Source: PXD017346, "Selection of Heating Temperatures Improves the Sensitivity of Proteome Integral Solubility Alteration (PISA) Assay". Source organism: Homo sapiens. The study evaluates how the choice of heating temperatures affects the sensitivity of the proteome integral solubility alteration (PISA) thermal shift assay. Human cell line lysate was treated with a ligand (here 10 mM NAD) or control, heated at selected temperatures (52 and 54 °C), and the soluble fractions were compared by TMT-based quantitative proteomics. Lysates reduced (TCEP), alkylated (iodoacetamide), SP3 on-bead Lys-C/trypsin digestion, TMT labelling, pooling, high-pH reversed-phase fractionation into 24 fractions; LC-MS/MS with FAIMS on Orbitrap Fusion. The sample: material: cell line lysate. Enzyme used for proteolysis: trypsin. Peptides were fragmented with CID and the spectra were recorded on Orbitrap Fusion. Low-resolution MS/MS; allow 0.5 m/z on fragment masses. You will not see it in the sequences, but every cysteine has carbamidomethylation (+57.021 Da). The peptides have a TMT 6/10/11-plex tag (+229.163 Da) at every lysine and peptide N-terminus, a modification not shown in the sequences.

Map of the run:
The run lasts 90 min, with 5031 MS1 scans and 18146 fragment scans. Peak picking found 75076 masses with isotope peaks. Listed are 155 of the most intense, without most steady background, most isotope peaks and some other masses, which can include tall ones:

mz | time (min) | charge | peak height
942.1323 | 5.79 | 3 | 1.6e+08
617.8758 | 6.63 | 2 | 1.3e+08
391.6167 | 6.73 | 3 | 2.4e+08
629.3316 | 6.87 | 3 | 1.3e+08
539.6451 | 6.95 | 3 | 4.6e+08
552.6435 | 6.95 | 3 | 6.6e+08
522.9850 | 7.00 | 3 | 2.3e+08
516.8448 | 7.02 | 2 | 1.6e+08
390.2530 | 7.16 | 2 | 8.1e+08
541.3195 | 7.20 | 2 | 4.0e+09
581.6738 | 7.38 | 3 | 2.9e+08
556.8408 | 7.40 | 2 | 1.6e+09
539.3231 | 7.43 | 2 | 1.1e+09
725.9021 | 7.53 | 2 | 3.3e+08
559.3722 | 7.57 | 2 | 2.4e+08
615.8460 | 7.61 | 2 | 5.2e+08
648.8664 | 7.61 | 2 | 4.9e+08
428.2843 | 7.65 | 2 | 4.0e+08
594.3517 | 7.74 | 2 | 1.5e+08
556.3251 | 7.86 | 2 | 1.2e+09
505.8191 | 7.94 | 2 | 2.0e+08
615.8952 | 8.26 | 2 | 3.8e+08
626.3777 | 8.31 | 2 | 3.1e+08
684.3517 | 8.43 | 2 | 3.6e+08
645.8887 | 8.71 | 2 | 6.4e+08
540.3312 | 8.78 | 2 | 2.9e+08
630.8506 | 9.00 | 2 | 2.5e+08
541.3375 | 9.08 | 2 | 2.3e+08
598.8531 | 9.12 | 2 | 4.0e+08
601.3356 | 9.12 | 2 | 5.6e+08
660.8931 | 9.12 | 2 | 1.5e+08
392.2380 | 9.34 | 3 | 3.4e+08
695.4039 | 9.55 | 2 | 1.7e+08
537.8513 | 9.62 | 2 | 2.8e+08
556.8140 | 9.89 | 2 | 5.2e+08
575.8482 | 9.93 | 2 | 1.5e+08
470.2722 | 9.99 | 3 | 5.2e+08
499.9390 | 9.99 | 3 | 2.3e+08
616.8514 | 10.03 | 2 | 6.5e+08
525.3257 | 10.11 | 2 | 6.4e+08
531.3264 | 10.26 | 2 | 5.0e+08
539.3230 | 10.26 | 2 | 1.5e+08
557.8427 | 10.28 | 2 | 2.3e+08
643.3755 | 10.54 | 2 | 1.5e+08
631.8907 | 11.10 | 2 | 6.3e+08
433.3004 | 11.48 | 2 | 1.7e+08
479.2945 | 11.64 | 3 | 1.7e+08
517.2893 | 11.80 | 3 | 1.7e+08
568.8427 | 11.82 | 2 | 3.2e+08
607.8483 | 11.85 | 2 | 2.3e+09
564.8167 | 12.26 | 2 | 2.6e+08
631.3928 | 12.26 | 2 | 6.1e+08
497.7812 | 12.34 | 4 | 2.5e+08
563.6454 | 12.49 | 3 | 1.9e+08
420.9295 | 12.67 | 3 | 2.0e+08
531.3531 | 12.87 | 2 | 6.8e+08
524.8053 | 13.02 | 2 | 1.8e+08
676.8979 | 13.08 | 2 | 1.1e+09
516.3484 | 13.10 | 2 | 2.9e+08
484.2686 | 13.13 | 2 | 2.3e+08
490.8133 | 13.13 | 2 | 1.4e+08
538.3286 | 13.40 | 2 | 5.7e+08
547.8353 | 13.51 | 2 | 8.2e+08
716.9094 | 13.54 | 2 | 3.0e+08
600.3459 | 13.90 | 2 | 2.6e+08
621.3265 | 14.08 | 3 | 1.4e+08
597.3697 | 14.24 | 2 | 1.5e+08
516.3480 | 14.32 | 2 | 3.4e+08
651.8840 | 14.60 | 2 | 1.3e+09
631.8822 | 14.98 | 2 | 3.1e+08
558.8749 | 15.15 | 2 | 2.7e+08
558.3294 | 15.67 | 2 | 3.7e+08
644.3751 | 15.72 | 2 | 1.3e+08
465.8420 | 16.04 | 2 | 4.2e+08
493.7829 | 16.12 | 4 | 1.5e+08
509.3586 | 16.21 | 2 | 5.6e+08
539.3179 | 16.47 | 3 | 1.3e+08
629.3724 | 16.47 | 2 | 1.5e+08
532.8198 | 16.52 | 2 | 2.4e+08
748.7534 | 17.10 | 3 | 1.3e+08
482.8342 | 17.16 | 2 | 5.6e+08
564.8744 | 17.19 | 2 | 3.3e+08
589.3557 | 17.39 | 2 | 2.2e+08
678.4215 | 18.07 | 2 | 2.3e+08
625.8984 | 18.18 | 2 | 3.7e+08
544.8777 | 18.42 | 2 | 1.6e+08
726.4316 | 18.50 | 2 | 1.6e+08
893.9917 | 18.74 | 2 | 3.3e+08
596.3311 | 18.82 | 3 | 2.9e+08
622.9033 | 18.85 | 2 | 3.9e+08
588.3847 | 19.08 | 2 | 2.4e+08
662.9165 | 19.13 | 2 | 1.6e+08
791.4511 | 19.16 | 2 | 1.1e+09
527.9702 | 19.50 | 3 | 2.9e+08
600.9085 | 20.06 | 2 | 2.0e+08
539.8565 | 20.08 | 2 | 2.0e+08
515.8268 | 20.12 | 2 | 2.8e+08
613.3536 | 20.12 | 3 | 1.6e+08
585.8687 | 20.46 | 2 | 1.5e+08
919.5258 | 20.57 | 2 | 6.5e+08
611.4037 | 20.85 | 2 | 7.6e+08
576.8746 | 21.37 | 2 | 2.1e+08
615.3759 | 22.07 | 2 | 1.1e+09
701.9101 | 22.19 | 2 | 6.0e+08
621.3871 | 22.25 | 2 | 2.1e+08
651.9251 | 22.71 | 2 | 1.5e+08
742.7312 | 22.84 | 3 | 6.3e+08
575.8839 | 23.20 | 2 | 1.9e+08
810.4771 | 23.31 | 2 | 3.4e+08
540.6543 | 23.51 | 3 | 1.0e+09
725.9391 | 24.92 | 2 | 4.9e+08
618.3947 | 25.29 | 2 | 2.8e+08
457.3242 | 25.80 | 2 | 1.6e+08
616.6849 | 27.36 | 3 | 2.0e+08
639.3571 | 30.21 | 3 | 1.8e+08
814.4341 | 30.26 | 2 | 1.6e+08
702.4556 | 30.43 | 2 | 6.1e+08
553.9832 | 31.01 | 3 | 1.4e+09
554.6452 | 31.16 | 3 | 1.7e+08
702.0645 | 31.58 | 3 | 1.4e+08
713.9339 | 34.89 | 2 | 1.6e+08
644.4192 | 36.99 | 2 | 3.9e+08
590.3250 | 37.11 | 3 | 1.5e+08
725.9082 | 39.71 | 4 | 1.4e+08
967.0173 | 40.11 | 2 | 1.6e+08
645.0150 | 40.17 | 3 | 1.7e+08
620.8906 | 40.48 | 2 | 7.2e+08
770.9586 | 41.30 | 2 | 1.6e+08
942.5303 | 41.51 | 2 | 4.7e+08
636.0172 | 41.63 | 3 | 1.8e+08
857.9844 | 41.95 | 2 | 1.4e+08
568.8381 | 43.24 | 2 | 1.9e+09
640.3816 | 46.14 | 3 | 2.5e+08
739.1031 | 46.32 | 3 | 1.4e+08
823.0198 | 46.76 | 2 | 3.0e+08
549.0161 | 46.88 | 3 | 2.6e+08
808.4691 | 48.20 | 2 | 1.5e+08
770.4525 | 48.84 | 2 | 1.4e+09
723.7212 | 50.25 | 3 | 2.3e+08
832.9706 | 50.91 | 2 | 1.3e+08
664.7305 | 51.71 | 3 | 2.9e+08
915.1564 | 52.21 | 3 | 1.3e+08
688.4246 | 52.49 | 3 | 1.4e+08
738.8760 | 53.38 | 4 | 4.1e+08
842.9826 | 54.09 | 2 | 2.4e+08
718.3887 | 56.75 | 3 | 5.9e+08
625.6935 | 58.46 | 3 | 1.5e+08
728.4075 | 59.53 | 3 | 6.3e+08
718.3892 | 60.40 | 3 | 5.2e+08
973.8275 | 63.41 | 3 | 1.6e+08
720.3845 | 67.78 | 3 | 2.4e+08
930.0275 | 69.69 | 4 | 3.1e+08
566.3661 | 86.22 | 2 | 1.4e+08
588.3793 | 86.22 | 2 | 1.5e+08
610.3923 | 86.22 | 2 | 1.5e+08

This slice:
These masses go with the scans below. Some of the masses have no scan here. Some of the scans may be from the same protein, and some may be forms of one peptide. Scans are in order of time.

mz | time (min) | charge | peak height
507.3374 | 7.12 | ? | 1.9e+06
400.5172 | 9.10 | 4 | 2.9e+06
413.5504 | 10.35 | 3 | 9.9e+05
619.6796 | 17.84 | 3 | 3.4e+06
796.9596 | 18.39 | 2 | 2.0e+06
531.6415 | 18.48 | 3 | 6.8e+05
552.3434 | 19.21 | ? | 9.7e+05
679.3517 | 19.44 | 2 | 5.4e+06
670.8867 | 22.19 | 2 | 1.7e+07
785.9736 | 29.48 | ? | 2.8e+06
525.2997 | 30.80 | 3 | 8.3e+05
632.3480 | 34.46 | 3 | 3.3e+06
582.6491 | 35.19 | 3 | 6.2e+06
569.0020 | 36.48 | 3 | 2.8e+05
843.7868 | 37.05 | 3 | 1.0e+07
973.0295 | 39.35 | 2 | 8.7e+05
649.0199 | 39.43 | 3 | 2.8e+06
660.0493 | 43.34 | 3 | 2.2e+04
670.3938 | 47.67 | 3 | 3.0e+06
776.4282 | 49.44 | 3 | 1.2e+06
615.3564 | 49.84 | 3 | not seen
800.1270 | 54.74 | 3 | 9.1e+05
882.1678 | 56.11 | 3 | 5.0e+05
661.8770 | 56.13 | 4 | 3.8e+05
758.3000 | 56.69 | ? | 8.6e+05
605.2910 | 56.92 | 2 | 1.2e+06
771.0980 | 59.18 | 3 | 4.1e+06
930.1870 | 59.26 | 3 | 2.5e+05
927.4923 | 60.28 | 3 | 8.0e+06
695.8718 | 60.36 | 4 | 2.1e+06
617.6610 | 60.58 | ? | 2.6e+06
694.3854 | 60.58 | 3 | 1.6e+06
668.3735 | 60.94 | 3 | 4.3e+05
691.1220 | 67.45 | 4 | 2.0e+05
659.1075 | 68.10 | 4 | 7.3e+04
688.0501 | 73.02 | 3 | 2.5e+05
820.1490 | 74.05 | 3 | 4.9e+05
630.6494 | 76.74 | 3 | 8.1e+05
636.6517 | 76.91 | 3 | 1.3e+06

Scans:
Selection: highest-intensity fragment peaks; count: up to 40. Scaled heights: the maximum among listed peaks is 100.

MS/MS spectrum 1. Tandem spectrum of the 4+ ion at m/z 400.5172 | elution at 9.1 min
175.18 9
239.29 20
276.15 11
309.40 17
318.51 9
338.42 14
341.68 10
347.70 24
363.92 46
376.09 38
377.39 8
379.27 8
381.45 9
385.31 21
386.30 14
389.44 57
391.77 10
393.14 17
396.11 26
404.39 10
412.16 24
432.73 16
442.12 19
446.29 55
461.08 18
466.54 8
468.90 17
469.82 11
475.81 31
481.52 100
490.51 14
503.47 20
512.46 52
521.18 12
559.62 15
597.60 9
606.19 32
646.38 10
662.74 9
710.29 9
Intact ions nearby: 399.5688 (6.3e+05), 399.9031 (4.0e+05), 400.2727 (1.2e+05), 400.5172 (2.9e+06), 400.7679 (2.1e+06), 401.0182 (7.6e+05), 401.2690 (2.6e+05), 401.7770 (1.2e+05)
Peptide matches:
* RKPLSLGITR	99%
Fragment matches:
175.18,y1
276.15,y2
389.44,y3
446.29,y4
559.62,y5
646.38,y6
521.18,b5 2+
606.19,b7 2+
662.74,b8 2+
475.81,b9 3+
396.11,p-H2O 4+

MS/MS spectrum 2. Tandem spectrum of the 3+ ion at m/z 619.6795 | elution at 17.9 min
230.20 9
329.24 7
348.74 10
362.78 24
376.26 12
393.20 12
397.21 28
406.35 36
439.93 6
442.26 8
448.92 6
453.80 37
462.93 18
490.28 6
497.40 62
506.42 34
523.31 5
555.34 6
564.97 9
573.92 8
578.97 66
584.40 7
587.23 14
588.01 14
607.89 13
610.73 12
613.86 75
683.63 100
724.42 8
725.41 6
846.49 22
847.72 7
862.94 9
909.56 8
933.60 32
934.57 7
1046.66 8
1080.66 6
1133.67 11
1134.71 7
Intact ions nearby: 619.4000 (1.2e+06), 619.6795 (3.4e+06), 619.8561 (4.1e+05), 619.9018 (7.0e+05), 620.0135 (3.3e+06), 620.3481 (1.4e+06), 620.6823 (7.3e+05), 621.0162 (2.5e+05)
Peptide matches:
* YPPHSLSYPVQIAR	99%
Fragment matches:
683.63,y6
846.49,y7
933.60,y8
1046.66,y9
1133.67,y10
393.20,b1
490.28,b2
587.23,b3
724.42,b4
362.78,b4 2+
406.35,b5 2+
462.93,b6 2+
506.42,b7 2+
397.21,b5-H2O 2+
497.40,b7-H2O 2+
578.97,b8-H2O 2+
613.86,p-H2O 3+
934.57,y8 iso1
1134.71,y10 iso1

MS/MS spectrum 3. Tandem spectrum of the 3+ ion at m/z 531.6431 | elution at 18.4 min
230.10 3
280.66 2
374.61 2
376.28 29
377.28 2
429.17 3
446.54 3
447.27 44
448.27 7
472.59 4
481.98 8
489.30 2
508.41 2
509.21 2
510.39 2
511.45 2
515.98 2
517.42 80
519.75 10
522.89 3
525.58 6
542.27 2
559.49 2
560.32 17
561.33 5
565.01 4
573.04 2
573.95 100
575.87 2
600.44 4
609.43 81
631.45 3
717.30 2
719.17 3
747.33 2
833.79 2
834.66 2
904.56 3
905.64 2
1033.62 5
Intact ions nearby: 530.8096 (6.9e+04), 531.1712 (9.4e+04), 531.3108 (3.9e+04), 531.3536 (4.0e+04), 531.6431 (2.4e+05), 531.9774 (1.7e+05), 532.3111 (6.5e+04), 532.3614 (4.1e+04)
Peptide matches:
* LMDGTSQALAK	99%
Fragment matches:
376.28,y1
447.27,y2
280.66,y3 2+
631.45,y4
747.33,b5
481.98,b7 2+
1033.62,b8
517.42,b8 2+
573.95,b9 2+
609.43,b10 2+
508.41,b8-H2O 2+
565.01,b9-H2O 2+
600.44,b10-H2O 2+
560.32,y3 or y9 2+
525.58,p-H2O 3+
377.28,y1 iso1
448.27,y2 iso1

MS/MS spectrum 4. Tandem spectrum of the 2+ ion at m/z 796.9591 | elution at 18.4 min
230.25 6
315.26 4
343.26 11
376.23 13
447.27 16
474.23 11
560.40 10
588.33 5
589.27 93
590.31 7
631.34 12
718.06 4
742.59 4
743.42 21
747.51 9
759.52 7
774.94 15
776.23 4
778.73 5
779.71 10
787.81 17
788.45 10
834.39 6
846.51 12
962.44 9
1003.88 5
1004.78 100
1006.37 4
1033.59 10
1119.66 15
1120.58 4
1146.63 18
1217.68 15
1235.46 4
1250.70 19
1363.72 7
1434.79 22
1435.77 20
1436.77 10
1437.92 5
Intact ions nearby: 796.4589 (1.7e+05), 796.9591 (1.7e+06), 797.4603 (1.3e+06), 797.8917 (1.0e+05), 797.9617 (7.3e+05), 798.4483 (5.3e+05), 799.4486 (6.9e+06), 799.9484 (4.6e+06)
The same neutral mass as scan 3, at another charge and at about the same time. Shared peaks include scan 3's b5, b8, y1, y2 and y4.
Peptide matches:
* LMDGTSQALAK	99%
Fragment matches:
376.23,y1
447.27,y2
560.40,y3
631.34,y4
759.52,y5
846.51,y6
1004.78,y8
1119.66,y9
1250.70,y10
343.26,b1
474.23,b2
589.27,b3
747.51,b5
834.39,b6
962.44,b7
1033.59,b8
1146.63,b9
1217.68,b10
742.59,y5-NH3
315.26,a1
787.81,p-H2O 2+
590.31,b3 iso1
1120.58,y9 iso1

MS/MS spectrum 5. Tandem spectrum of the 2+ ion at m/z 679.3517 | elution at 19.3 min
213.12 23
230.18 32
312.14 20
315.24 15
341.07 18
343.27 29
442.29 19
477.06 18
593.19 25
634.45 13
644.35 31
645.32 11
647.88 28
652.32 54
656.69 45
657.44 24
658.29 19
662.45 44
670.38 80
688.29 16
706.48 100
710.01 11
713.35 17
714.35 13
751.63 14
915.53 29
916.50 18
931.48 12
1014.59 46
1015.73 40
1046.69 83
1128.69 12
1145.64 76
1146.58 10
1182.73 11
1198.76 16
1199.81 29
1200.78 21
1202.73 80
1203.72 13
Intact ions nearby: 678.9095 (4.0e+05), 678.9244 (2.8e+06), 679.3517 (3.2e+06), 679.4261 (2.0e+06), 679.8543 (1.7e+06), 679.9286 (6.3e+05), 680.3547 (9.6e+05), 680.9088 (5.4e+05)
Peptide matches:
* DFTLPQDVGH	99%
Fragment matches:
213.12,y2
312.14,y3
652.32,y6
593.19,b3
706.48,b4
931.48,b6
1046.69,b7
1145.64,b8
1202.73,b9
688.29,b4-H2O
1128.69,b8-NH3
670.38,p-H2O 2+
1146.58,b8 iso1
1203.72,b9 iso1

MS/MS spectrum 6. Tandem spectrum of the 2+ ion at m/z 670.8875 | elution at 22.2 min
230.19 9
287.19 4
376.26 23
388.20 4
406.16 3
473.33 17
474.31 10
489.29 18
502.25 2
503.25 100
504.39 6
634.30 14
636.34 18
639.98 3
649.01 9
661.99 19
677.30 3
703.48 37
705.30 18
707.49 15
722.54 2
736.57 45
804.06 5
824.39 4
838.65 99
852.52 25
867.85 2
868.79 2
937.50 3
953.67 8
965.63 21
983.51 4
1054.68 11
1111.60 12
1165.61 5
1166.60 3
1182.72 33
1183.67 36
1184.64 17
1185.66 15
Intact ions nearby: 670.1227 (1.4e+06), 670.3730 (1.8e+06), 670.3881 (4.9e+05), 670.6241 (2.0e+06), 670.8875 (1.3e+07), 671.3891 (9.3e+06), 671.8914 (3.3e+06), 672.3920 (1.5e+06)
Peptide matches:
* GTDMAFLK	99%
Fragment matches:
376.26,y1
489.29,y2
636.34,y3
707.49,y4
838.65,y5
953.67,y6
1054.68,y7
287.19,b1
388.20,b2
503.25,b3
634.30,b4
705.30,b5
852.52,b6
965.63,b7
677.30,a5
824.39,a6
937.50,a7
661.99,p-H2O 2+
504.39,b3 iso1

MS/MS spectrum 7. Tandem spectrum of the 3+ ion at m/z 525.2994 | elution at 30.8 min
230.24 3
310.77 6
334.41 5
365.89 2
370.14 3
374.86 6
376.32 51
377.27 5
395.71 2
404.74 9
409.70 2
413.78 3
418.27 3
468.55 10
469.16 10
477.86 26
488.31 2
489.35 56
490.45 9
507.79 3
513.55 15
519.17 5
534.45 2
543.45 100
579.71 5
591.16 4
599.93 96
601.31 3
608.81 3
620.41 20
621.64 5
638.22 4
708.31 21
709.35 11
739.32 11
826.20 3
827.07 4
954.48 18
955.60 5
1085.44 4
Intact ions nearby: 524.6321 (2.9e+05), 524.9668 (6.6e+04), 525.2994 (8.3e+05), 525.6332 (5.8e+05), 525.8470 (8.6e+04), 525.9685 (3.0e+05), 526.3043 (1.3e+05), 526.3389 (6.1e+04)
Peptide matches:
* NFFTSQMIK	99%
Fragment matches:
376.32,y1
489.35,y2
620.41,y3
310.77,y3 2+
374.86,y4 2+
418.27,y5 2+
638.22,b3
739.32,b4
370.14,b4 2+
413.78,b5 2+
954.48,b6
477.86,b6 2+
1085.44,b7
543.45,b7 2+
599.93,b8 2+
404.74,b5-H2O 2+
468.55,y6 2+ or b6-H2O 2+
377.27,y1 iso1
490.45,y2 iso1
955.60,b6 iso1

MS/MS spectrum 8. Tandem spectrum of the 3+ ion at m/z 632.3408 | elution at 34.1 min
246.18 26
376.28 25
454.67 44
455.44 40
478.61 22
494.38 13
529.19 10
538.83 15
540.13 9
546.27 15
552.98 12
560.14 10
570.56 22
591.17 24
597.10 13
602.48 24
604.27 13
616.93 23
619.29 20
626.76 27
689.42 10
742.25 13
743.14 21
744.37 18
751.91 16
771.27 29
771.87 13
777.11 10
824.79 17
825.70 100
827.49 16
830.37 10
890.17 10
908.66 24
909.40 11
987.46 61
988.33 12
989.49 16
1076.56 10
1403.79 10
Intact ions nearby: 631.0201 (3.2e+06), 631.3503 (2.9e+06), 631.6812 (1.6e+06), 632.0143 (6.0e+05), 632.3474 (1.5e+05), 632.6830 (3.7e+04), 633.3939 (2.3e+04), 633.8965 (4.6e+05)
Peptide matches:
* TFPPVHPLDVMADAR	99%
Fragment matches:
246.18,y2
987.46,y9
908.66,b6
454.67,b6 2+
560.14,b8 2+
825.70,b13 2+
546.27,y5-NH3
494.38,y9 2+ or b7-H2O 2+
988.33,y9 iso1

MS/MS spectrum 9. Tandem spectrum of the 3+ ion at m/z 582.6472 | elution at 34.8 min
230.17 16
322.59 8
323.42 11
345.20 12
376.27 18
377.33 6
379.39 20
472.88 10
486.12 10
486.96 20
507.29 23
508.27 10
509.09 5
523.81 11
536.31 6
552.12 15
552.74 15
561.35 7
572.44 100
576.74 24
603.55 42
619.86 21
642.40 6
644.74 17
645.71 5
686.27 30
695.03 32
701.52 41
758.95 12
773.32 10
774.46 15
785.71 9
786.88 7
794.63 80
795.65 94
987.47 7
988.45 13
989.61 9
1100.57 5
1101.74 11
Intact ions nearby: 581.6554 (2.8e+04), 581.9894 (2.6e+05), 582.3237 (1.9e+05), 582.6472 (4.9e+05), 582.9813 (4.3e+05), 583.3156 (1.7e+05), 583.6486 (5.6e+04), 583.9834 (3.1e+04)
Peptide matches:
* DIIACGFDINK with a sodium ion in place of a proton (+21.982 Da) (unlocalised)	90%
Fragment matches:
376.27,y1
603.55,y3
472.88,y6 2+
552.74,y7 2+
644.74,y9 2+
701.52,y10 2+
345.20,b1
642.40,b4
572.44,b8 2+
686.27,b10 2+
988.45,b7-H2O
619.86,b9-H2O 2+
576.74,p-H2O 3+
377.33,y1 iso1
989.61,b7-H2O iso1

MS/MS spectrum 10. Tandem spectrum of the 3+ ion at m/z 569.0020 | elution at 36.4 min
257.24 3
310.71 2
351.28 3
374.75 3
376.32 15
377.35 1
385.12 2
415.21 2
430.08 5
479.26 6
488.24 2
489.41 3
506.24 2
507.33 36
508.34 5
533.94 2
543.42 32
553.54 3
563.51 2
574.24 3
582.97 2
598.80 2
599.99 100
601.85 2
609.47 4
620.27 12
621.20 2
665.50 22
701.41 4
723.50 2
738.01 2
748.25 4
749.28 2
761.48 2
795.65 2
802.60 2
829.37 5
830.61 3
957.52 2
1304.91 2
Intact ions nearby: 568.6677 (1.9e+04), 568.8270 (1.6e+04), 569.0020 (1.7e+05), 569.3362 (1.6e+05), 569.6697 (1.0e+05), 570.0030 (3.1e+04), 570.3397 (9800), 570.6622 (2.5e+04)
Peptide matches:
* LMNIQQQLMK	99%
Fragment matches:
376.32,y1
507.33,y2
620.27,y3
748.25,y4
374.75,y4 2+
701.41,b4
351.28,b4 2+
829.37,b5
415.21,b5 2+
957.52,b6
479.26,b6 2+
543.42,b7 2+
599.99,b8 2+
665.50,b9 2+
489.41,y2-H2O
377.35,y1 iso1
508.34,y2 iso1
621.20,y3 iso1
749.28,y4 iso1

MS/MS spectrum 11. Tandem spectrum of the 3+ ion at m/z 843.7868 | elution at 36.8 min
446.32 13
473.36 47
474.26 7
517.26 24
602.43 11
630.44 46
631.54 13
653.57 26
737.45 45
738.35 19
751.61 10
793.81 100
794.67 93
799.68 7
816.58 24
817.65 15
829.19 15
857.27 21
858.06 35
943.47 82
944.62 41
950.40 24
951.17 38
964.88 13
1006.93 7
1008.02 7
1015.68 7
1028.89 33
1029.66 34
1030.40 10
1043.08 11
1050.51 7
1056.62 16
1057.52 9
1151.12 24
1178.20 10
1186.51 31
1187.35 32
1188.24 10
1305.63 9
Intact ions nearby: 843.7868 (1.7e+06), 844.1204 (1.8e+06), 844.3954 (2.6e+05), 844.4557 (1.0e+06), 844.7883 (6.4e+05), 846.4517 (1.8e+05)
Peptide matches:
* SEALPTDLPAPSAPDLTEPK with a sodium ion in place of a proton (+21.982 Da); the site is not settled	90%
Fragment matches:
473.36,y2
602.43,y3
816.58,y5
1050.51,y7
1305.63,y10
653.57,y10 2+
737.45,y12 2+
793.81,y13 2+
950.40,y16 2+
1006.93,y17 2+
446.32,b2
517.26,b3
630.44,b4
943.47,b7
1056.62,b8
857.27,b15 2+
964.88,b17 2+
1028.89,b18 2+
474.26,y2 iso1
631.54,b4 iso1
817.65,y5 iso1
944.62,b7 iso1
1057.52,b8 iso1

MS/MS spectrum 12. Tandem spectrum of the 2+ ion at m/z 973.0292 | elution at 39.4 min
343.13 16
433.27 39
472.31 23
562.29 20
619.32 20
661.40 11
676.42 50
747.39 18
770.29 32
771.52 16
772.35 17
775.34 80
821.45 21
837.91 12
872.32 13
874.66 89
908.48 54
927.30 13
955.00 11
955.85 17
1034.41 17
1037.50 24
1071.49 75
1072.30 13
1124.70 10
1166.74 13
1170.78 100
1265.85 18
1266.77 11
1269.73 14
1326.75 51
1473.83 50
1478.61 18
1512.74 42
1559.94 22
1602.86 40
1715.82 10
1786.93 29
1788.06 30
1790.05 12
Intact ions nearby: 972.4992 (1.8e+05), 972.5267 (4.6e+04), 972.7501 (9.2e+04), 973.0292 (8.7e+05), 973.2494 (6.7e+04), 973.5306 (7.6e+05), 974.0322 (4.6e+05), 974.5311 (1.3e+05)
Peptide matches:
* IEFGVVYSCVEGK	99%
Fragment matches:
433.27,y2
562.29,y3
661.40,y4
821.45,y5
908.48,y6
1071.49,y7
1170.78,y8
1269.73,y9
1326.75,y10
1473.83,y11
1602.86,y12
343.13,b1
472.31,b2
619.32,b3
676.42,b4
775.34,b5
874.66,b6
1037.50,b7
1124.70,b8
1512.74,b11
747.39,a5
1072.30,y7 iso1

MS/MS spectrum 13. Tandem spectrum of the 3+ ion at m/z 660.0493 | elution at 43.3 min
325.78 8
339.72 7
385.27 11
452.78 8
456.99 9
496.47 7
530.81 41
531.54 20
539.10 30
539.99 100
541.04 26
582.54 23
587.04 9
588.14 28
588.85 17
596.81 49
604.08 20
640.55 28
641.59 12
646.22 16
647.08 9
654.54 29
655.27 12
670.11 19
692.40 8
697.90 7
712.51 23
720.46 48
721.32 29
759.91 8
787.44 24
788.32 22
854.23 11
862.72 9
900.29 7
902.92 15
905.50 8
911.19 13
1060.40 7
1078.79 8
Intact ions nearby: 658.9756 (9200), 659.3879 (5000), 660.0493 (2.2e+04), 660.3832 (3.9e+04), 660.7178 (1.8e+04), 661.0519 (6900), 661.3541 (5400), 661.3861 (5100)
Peptide matches:
* RYEILSSIFTPIPGR	99%
Fragment matches:
640.55,y6
787.44,y7
900.29,y8
339.72,b3 2+
452.78,b5 2+
496.47,b6 2+
1078.79,b7
539.99,b7 2+
596.81,b8 2+
670.11,b9 2+
720.46,b10 2+
902.92,b14 2+
385.27,y7-H2O 2+
530.81,b7-H2O 2+
759.91,b11-H2O 2+
641.59,y6 iso1

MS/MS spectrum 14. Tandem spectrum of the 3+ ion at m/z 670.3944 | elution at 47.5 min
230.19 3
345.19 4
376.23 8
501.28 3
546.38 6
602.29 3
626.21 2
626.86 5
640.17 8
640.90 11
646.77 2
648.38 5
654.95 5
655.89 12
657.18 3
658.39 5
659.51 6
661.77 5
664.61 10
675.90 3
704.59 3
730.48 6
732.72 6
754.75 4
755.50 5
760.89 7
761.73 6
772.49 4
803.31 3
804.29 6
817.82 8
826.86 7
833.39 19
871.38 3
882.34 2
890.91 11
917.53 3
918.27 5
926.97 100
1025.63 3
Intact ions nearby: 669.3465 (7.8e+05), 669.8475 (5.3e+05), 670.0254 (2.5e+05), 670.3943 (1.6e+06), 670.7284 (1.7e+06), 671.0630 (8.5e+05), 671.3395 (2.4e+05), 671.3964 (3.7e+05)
Peptide matches:
* DGVTVAVISGEALGIK with a sodium ion in place of a proton (+21.982 Da); the site is not settled	90%
Fragment matches:
376.23,y1
546.38,y3
659.51,y4
730.48,y5
1025.63,y8
654.95,y11 2+
704.59,y12 2+
833.39,y15 2+
345.19,b1
501.28,b3
602.29,b4
772.49,b6
871.38,b7
675.90,b12 2+
760.89,b14 2+
817.82,b15 2+
664.61,p-H2O 3+

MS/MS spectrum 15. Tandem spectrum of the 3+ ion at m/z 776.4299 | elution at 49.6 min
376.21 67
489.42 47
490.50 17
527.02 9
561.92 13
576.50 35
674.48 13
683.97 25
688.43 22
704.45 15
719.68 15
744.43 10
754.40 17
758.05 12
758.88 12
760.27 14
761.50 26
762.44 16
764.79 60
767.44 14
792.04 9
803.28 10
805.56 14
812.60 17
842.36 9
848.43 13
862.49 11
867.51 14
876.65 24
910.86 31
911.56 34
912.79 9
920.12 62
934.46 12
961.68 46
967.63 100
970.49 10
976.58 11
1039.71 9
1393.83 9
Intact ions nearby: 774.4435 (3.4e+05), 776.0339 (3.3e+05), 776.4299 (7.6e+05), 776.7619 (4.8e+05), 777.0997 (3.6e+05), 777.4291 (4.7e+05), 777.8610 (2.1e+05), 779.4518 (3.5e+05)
Peptide matches:
* LFPNM(+15.99)LPSTFETQSLK	99%
Fragment matches:
376.21,y1
489.42,y2
576.50,y3
704.45,y4
805.56,y5
934.46,y6
683.97,y10 2+
848.43,b5
961.68,b6
1393.83,b10
812.60,b12 2+
876.65,b13 2+
976.58,b15 2+
688.43,b10-H2O 2+
867.51,b13-H2O 2+
967.63,b15-H2O 2+

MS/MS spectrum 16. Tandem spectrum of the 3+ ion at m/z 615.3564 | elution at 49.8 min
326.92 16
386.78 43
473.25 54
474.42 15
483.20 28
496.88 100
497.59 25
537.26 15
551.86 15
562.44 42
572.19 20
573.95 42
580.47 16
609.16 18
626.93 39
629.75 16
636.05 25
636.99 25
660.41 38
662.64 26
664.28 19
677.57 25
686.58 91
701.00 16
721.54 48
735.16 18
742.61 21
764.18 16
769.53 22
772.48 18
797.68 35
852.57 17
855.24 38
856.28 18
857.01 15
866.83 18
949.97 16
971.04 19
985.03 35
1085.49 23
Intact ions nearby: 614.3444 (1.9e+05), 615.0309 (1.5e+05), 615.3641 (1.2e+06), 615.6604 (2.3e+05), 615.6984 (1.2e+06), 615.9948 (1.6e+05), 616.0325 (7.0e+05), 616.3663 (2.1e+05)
Peptide matches:
* GAVDGILHMFTPK	99%
Fragment matches:
473.25,y2
721.54,y4
852.57,y5
551.86,y7 2+
572.19,b4
855.24,b7
496.88,b8 2+
562.44,b9 2+
636.05,b10 2+
686.58,b11 2+
1085.49,y7-NH3
626.93,b10-H2O 2+
735.16,b12 2+ or y11-H2O 2+
474.42,y2 iso1
856.28,b7 iso1

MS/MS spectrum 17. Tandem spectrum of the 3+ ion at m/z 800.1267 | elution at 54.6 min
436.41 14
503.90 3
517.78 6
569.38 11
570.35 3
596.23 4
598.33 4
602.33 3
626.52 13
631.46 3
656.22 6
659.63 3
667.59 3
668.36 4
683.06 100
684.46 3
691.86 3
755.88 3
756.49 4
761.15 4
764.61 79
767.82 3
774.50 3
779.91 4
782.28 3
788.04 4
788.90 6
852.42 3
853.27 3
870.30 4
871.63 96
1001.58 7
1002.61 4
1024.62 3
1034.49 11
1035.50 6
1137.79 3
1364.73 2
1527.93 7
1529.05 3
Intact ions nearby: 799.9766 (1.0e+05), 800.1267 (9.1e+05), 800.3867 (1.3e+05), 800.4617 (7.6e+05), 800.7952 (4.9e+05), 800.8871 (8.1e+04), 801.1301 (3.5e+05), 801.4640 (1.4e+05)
Peptide matches:
* VDVIPVTAINLYPDGPEK	99%
Fragment matches:
602.33,y3
774.50,y5
871.63,y6
436.41,y6 2+
1034.49,y7
517.78,y7 2+
631.46,y9 2+
852.42,b6
1024.62,b8
1137.79,b9
569.38,b9 2+
626.52,b10 2+
1364.73,b11
683.06,b11 2+
1527.93,b12
764.61,b12 2+
756.49,y5-H2O
1529.05,b12 iso1

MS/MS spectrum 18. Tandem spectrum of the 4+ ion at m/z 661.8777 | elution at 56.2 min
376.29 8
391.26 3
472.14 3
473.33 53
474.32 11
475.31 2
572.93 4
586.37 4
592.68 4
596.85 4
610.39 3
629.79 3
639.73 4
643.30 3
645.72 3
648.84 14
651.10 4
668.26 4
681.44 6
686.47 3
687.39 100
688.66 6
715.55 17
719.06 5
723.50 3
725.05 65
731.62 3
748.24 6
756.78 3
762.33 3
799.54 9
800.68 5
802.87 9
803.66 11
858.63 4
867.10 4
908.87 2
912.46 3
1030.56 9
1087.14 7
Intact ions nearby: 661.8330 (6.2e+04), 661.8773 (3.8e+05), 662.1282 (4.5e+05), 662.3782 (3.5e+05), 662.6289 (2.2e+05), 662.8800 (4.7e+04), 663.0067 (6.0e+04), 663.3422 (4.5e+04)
Peptide matches:
* EILTLLQGVHQGAGFQDIPK with a sodium ion in place of a proton (+21.982 Da) (unlocalised)	90%
Fragment matches:
376.29,y1
473.33,y2
586.37,y3
723.50,y4
725.05,y11 2+
802.87,y13 2+
867.10,y14 2+
687.39,y17 3+
686.47,b4
799.54,b5
912.46,b6
731.62,b11 2+
474.32,y2 iso1
800.68,b5 iso1

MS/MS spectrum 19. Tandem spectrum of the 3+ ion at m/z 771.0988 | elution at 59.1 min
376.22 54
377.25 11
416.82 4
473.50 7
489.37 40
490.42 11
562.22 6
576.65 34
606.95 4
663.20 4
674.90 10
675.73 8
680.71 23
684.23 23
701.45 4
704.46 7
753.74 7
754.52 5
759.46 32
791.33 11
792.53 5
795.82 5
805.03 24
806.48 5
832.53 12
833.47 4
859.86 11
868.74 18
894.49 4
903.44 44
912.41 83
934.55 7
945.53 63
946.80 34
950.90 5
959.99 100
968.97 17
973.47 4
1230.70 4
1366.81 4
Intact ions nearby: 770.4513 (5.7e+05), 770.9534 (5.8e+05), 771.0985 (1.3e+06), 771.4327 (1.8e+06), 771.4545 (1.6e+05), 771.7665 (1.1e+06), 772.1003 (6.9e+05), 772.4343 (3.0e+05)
Relative to scan 15, this peptide measures about 15.99 Da lighter. Shared peaks include that scan's y1, y2, y3, y4, y6 and y10 2+. Moved by the same mass, divided by the ion's charge: that scan's b5 to 832.53, b6 to 945.53, b13 2+ to 868.74, b15 2+ to 968.97.
Peptide matches:
* LFPNMLPSTFETQSLK	99%
Fragment matches:
376.22,y1
489.37,y2
576.65,y3
704.46,y4
934.55,y6
1366.81,y10
684.23,y10 2+
701.45,b4
832.53,b5
945.53,b6
1230.70,b9
868.74,b13 2+
912.41,b14 2+
968.97,b15 2+
674.90,y10-H2O 2+
606.95,b9-H2O 2+
680.71,b10-H2O 2+
859.86,b13-H2O 2+ or b13-NH3 2+
377.25,y1 iso1
833.47,b5 iso1

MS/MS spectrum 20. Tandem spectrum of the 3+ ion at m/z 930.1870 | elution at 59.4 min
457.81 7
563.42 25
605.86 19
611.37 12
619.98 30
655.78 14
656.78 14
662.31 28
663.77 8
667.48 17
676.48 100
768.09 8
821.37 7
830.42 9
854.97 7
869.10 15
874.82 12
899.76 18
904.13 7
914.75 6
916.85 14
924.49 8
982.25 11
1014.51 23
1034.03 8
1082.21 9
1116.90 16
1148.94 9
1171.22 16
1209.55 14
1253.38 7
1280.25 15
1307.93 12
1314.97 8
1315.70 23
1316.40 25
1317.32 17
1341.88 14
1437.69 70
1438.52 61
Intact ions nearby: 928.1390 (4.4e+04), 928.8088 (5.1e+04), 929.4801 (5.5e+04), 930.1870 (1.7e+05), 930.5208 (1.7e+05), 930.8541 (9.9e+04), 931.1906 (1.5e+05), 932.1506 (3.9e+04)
Peptide matches:
* NGGVKPNIIPSYSELIYYFR	99%
Fragment matches:
1253.38,y9
1437.69,y11
1116.90,y16 2+
914.75,b5
457.81,b5 2+
563.42,b7 2+
619.98,b8 2+
676.48,b9 2+
1014.51,b15 2+
1307.93,b19 2+
924.49,p-H2O 3+
1438.52,y11 iso1

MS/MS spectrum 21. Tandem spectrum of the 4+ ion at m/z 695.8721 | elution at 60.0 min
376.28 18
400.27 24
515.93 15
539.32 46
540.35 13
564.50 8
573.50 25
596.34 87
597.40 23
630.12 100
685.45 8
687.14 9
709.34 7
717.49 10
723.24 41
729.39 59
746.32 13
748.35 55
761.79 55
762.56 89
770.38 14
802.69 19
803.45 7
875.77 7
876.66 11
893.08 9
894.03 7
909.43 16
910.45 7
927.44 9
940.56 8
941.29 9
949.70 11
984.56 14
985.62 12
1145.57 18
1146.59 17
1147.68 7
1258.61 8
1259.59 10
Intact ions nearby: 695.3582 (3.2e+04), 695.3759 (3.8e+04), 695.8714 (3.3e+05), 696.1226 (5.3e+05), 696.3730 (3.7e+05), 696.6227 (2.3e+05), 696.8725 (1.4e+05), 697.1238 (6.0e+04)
Peptide matches:
* AVPTGDMEDLPCGLVLSSIGYK	90%
Fragment matches:
376.28,y1
539.32,y2
596.34,y3
709.34,y4
761.79,y12 2+
875.77,y14 2+
400.27,b2
770.38,b6
515.93,b8 2+
1145.57,b9
573.50,b9 2+
1258.61,b10
893.08,b15 2+
949.70,b16 2+
940.56,y15 2+ or b16-H2O 2+
540.35,y2 iso1
597.40,y3 iso1

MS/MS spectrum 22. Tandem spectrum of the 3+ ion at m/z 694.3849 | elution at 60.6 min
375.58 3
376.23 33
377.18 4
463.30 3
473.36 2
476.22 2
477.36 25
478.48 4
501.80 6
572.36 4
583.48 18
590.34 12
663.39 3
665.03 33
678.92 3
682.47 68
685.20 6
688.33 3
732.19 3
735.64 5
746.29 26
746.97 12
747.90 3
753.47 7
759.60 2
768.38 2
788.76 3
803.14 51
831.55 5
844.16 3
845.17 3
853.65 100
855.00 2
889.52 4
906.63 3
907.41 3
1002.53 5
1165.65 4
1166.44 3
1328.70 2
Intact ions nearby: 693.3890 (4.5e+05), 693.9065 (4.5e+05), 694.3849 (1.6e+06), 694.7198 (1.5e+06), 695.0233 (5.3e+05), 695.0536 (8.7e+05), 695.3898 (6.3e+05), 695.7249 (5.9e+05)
Peptide matches:
* TVAECVLYYYLTK	99%
Fragment matches:
376.23,y1
477.36,y2
590.34,y3
753.47,y4
889.52,b6
1002.53,b7
501.80,b7 2+
1165.65,b8
583.48,b8 2+
1328.70,b9
665.03,b9 2+
746.29,b10 2+
803.14,b11 2+
853.65,b12 2+
572.36,y3-H2O
473.36,a3
377.18,y1 iso1
478.48,y2 iso1

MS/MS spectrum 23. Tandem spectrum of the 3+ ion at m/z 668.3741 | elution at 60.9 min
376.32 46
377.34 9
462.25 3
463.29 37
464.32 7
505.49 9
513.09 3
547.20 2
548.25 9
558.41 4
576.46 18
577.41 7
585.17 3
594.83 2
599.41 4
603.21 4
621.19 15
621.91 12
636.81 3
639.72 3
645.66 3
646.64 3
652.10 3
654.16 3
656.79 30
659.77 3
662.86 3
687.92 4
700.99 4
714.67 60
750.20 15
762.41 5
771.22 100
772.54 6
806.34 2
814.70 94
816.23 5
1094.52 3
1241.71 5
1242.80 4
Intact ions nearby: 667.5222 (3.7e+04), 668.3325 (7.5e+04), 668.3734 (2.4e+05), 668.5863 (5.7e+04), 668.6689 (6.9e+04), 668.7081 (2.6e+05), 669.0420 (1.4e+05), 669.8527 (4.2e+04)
Peptide matches:
* FSEPVYAAFWLSK	99%
Fragment matches:
376.32,y1
463.29,y2
576.46,y3
464.32,b2
1094.52,b8
548.25,b8 2+
1241.71,b9
621.19,b9 2+
714.67,b10 2+
771.22,b11 2+
814.70,b12 2+
558.41,y3-H2O
577.41,y3 iso1
1242.80,b9 iso1

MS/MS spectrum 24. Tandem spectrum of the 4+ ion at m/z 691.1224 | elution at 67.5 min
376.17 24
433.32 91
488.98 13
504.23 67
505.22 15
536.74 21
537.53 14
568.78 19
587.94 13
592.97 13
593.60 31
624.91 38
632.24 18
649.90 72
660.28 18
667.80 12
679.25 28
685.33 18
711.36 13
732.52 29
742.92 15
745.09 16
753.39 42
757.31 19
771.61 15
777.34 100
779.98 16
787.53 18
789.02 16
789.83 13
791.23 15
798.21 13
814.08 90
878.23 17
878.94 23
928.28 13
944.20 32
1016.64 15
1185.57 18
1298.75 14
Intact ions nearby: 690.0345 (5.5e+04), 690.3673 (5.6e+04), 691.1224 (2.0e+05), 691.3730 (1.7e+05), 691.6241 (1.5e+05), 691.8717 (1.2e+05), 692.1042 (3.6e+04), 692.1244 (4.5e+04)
Peptide matches:
* QMIGQIDGLISQLEMDQQAGK	99%
Fragment matches:
376.17,y1
433.32,y2
504.23,y3
632.24,y4
624.91,y9 2+
732.52,y11 2+
789.02,y12 2+
536.74,b8 2+
1185.57,b9
1298.75,b10
649.90,b10 2+
757.31,b12 2+
814.08,b13 2+
878.94,b14 2+
944.20,b15 2+
779.98,y12-H2O 2+
505.22,y3 iso1

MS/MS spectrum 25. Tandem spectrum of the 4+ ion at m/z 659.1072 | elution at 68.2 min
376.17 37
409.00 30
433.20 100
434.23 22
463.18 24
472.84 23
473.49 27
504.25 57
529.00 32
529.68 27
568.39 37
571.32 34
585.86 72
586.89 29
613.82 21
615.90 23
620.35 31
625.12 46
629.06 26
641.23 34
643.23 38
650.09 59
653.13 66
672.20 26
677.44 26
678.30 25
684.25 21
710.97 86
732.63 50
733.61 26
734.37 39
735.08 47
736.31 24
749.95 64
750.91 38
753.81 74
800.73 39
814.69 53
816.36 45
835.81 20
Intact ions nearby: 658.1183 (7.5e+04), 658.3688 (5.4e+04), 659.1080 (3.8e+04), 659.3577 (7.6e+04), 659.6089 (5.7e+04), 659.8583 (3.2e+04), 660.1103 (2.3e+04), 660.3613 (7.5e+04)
Compared with scan 24, the neutral mass is about 128.06 Da lighter. The peaks in common include scan 24's y1, y2, y3 and y11 2+. Moved by the same mass, divided by the ion's charge: that scan's b8 2+ to 472.84 (b7 2+ here), b13 2+ to 749.95 (b12 2+ here), b14 2+ to 814.69 (b13 2+ here).
Peptide matches:
* MIGQIDGLISQLEMDQQAGK	90%
Fragment matches:
376.17,y1
433.20,y2
504.25,y3
732.63,y11 2+
472.84,b7 2+
749.95,b12 2+
814.69,b13 2+
434.23,y2 iso1

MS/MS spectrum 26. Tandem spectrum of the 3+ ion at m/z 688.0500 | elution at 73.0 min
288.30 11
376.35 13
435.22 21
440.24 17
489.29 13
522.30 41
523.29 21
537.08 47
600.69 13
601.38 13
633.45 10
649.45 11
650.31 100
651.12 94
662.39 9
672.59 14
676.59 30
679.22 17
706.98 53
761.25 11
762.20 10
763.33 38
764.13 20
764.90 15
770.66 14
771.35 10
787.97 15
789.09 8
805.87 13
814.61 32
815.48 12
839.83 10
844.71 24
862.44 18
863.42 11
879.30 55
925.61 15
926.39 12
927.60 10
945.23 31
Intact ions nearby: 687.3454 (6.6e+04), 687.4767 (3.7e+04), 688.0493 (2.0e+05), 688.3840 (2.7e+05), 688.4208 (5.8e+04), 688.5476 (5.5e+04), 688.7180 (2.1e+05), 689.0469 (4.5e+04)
Peptide matches:
* PLPMEQFQVIQSFLR	99%
Fragment matches:
288.30,y2
435.22,y3
522.30,y4
650.31,y5
862.44,y7
633.45,y10 2+
440.24,b2
537.08,b7 2+
600.69,b8 2+
706.98,b10 2+
771.35,b11 2+
814.61,b12 2+
763.33,y6 or y12 2+
863.42,y7 iso1

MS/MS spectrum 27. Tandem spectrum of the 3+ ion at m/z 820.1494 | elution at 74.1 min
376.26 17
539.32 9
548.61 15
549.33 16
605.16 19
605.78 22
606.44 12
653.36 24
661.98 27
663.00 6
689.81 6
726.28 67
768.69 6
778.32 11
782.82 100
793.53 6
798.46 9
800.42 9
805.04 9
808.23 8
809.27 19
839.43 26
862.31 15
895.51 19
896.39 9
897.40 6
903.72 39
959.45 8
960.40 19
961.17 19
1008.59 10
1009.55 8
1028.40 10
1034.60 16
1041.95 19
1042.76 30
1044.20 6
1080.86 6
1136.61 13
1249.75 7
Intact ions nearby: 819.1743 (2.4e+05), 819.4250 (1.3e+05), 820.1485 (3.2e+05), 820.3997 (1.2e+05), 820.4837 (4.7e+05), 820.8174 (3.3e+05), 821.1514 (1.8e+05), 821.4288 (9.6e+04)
Peptide matches:
* VITESTVHLIQLLENYK	99%
Fragment matches:
376.26,y1
539.32,y2
653.36,y3
895.51,y5
1008.59,y6
1136.61,y7
1249.75,y8
800.42,y11 2+
959.45,b7
548.61,b8 2+
605.78,b9 2+
661.98,b10 2+
726.28,b11 2+
782.82,b12 2+
839.43,b13 2+
903.72,b14 2+
960.40,b15 2+
1041.95,b16 2+
896.39,y5 iso1

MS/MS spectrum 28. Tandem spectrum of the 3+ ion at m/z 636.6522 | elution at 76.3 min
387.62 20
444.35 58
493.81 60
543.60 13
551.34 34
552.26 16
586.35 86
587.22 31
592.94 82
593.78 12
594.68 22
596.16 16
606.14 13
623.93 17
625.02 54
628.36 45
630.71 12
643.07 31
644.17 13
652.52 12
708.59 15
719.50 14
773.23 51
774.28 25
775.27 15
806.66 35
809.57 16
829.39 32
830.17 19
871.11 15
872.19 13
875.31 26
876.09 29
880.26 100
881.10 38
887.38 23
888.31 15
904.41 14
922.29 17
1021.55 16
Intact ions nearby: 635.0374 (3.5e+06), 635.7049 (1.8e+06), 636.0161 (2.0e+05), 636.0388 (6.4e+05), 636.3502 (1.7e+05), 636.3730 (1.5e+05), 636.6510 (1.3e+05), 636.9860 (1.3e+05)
Peptide matches:
* NNSNDIVNAIMELTM	90%
Fragment matches:
922.29,y8
1021.55,y9
887.38,b6
493.81,b7 2+
586.35,b9 2+
643.07,b10 2+
708.59,b11 2+
773.23,b12 2+
829.39,b13 2+
880.26,b14 2+
606.14,y5-H2O
871.11,b14-H2O 2+
630.71,p-H2O 3+
888.31,b6 iso1

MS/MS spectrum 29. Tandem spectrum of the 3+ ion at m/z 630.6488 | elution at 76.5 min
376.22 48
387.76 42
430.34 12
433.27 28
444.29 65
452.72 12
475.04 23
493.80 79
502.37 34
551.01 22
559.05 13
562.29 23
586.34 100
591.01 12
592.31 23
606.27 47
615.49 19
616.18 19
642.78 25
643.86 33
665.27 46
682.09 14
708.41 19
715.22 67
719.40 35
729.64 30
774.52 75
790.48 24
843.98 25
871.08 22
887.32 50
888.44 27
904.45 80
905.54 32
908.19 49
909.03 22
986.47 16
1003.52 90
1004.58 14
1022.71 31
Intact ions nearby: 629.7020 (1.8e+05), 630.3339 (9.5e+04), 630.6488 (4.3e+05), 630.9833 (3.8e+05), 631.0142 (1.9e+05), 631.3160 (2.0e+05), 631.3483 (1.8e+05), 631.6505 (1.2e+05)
Against scan 28, this peptide measures about 18.01 Da lighter. Shared peaks include scan 28's b6, b7 2+, b9 2+, b10 2+ and b11 2+. Moved by the same mass, divided by the ion's charge: scan 28's b14 2+ to 871.08, y8 to 904.45, y9 to 1003.52.
Peptide matches:
* NNSNDIVNAIMELT(-18.01)M	65%
* NNSNDIVNAIME(-18.01)LTM	20%
The doubt is over which residue is modified.
Fragment matches for the first candidate:
606.27,y5
719.40,y6
790.48,y7
904.45,y8
1003.52,y9
774.52,b5
887.32,b6
493.80,b7 2+
551.01,b8 2+
586.34,b9 2+
642.78,b10 2+
708.41,b11 2+
871.08,b14 2+
430.34,a2
986.47,b7 or y9-NH3
888.44,b6 iso1
905.54,y8 iso1
1004.58,y9 iso1

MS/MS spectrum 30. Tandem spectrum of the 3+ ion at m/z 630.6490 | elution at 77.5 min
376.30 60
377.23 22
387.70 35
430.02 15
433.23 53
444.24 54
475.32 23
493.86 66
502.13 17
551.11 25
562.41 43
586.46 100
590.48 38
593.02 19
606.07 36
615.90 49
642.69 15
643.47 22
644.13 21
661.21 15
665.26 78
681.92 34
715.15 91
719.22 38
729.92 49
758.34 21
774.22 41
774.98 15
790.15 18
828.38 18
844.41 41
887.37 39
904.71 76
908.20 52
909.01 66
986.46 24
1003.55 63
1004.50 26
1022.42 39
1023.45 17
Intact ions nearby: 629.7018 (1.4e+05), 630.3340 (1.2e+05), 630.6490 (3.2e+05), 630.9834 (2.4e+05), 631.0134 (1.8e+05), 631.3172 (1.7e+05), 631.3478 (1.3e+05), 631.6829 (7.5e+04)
Against scan 28, the neutral mass is about 18.01 Da lighter. Shared peaks include that scan's b6, b7 2+, b9 2+ and b10 2+. Shifted by that mass: scan 28's y9 to 1003.55.
Peptide matches:
* NNSNDIVNAIMELT(-18.01)M	65%
* NNSNDIVNAIME(-18.01)LTM	20%
* anything else	15%
The doubt is over which residue is modified.
Fragment matches for the first candidate:
475.32,y4
606.07,y5
719.22,y6
790.15,y7
1003.55,y9
774.22,b5
887.37,b6
986.46,b7
493.86,b7 2+
551.11,b8 2+
586.46,b9 2+
642.69,b10 2+
1004.50,y9 iso1

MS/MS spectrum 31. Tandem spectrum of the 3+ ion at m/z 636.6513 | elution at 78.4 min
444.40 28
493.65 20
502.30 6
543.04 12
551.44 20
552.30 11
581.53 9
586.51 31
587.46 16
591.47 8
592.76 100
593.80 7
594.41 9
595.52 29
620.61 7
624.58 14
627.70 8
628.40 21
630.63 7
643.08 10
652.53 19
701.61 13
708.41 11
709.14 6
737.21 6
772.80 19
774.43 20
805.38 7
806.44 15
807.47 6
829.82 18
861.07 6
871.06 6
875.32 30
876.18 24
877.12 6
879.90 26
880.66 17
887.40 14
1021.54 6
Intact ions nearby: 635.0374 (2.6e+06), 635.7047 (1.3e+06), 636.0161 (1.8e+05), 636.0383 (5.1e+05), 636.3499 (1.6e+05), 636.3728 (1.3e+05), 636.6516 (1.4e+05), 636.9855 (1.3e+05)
The same precursor as scan 28, but 2 min later. Recurring here: scan 28's b6, b9 2+, b10 2+, b11 2+, b13 2+ and y9.
Peptide matches:
* NNSNDIVNAIMELTM	90%
Fragment matches:
624.58,y5
1021.54,y9
774.43,b5
887.40,b6
586.51,b9 2+
643.08,b10 2+
708.41,b11 2+
829.82,b13 2+
871.06,b14-H2O 2+

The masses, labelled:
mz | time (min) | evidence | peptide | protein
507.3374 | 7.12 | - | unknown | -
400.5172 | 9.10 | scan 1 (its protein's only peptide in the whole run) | RKPLSLGITR | NLRP2 (rests on one peptide)
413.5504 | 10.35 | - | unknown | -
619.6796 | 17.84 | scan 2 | YPPHSLSYPVQIAR | NCOR2
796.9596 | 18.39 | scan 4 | LMDGTSQALAK | WAPL
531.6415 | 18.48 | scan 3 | LMDGTSQALAK | WAPL
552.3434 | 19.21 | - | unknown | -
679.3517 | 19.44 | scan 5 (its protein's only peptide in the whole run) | DFTLPQDVGH | TSEN54 (rests on one peptide)
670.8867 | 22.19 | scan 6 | GTDMAFLK | METTL5
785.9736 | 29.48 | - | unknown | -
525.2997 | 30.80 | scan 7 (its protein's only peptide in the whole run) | NFFTSQMIK | INTS11 (rests on one peptide)
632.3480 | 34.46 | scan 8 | TFPPVHPLDVMADAR | NCOR2
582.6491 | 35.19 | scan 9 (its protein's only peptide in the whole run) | DIIACGFDINK, carrying a sodium ion in place of a proton (+21.982 Da) at an undetermined site | WARS1 (rests on one peptide)
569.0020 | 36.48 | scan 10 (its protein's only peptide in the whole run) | LMNIQQQLMK | AKAP13 (rests on one peptide)
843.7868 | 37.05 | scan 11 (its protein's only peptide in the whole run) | SEALPTDLPAPSAPDLTEPK with a sodium ion in place of a proton (+21.982 Da) (unlocalised) | PRKCSH (rests on one peptide)
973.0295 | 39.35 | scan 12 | IEFGVVYSCVEGK | IMPA1
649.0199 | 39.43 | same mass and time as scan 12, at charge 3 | IEFGVVYSCVEGK | IMPA1
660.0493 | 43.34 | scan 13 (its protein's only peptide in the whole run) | RYEILSSIFTPIPGR | LIG4 (rests on one peptide)
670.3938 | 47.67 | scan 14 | DGVTVAVISGEALGIK with a sodium ion in place of a proton (+21.982 Da) (unlocalised) | PIR
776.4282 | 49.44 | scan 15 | LFPNM(+15.99)LPSTFETQSLK | LETM1
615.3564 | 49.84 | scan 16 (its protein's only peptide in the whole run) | GAVDGILHMFTPK | SLC6A17 (rests on one peptide)
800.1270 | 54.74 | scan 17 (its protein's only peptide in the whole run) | VDVIPVTAINLYPDGPEK | GINM1 (rests on one peptide)
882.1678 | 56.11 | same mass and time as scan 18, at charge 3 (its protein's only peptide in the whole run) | EILTLLQGVHQGAGFQDIPK and a sodium ion in place of a proton (+21.982 Da), position not fixed by the fragments | TSN (rests on one peptide)
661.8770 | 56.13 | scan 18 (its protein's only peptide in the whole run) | EILTLLQGVHQGAGFQDIPK + a sodium ion in place of a proton (+21.982 Da) (site open) | TSN (rests on one peptide)
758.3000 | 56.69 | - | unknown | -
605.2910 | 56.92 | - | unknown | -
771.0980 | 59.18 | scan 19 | LFPNMLPSTFETQSLK | LETM1
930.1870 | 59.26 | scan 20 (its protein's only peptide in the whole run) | NGGVKPNIIPSYSELIYYFR | PM20D2 (rests on one peptide)
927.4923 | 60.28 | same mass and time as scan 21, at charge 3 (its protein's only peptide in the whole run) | AVPTGDMEDLPCGLVLSSIGYK | FDXR (rests on one peptide)
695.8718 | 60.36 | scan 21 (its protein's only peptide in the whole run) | AVPTGDMEDLPCGLVLSSIGYK | FDXR (rests on one peptide)
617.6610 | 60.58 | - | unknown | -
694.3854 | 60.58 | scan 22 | TVAECVLYYYLTK | NCOR2
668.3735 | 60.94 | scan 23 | FSEPVYAAFWLSK | TRIM16L (or a close relative)
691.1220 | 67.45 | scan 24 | QMIGQIDGLISQLEMDQQAGK | LETM1
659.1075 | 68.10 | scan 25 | MIGQIDGLISQLEMDQQAGK | LETM1
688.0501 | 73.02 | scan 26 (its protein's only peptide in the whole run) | PLPMEQFQVIQSFLR | PALD1 (rests on one peptide)
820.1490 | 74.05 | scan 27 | VITESTVHLIQLLENYK | TRIM16L (or a close relative)
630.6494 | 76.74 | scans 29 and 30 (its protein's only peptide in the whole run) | NNSNDIVNAIMELT(-18.01)M (site uncertain) | NACA (rests on one peptide)
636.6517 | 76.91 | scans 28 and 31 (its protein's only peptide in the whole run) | NNSNDIVNAIMELTM | NACA (rests on one peptide)

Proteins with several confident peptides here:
- Scans 2, 8 and 22: 3 peptides of Nuclear receptor corepressor 2 (NCOR2, Q9Y618). These scans cover residues 19-32, 462-474 and 1483-1497 of its 2514 residues.
- Scans 15, 19, 24 and 25: 3 peptides of Mitochondrial proton/calcium exchanger protein (LETM1, O95202). These scans cover residues 231-246 and 614-634 of its 739 residues.
- Scans 23 and 27: 2 peptides of Tripartite motif-containing protein 16-like protein (TRIM16L, Q309B1). These scans cover residues 97-113 and 310-322 of its 348 residues. Each could also come from a close relative.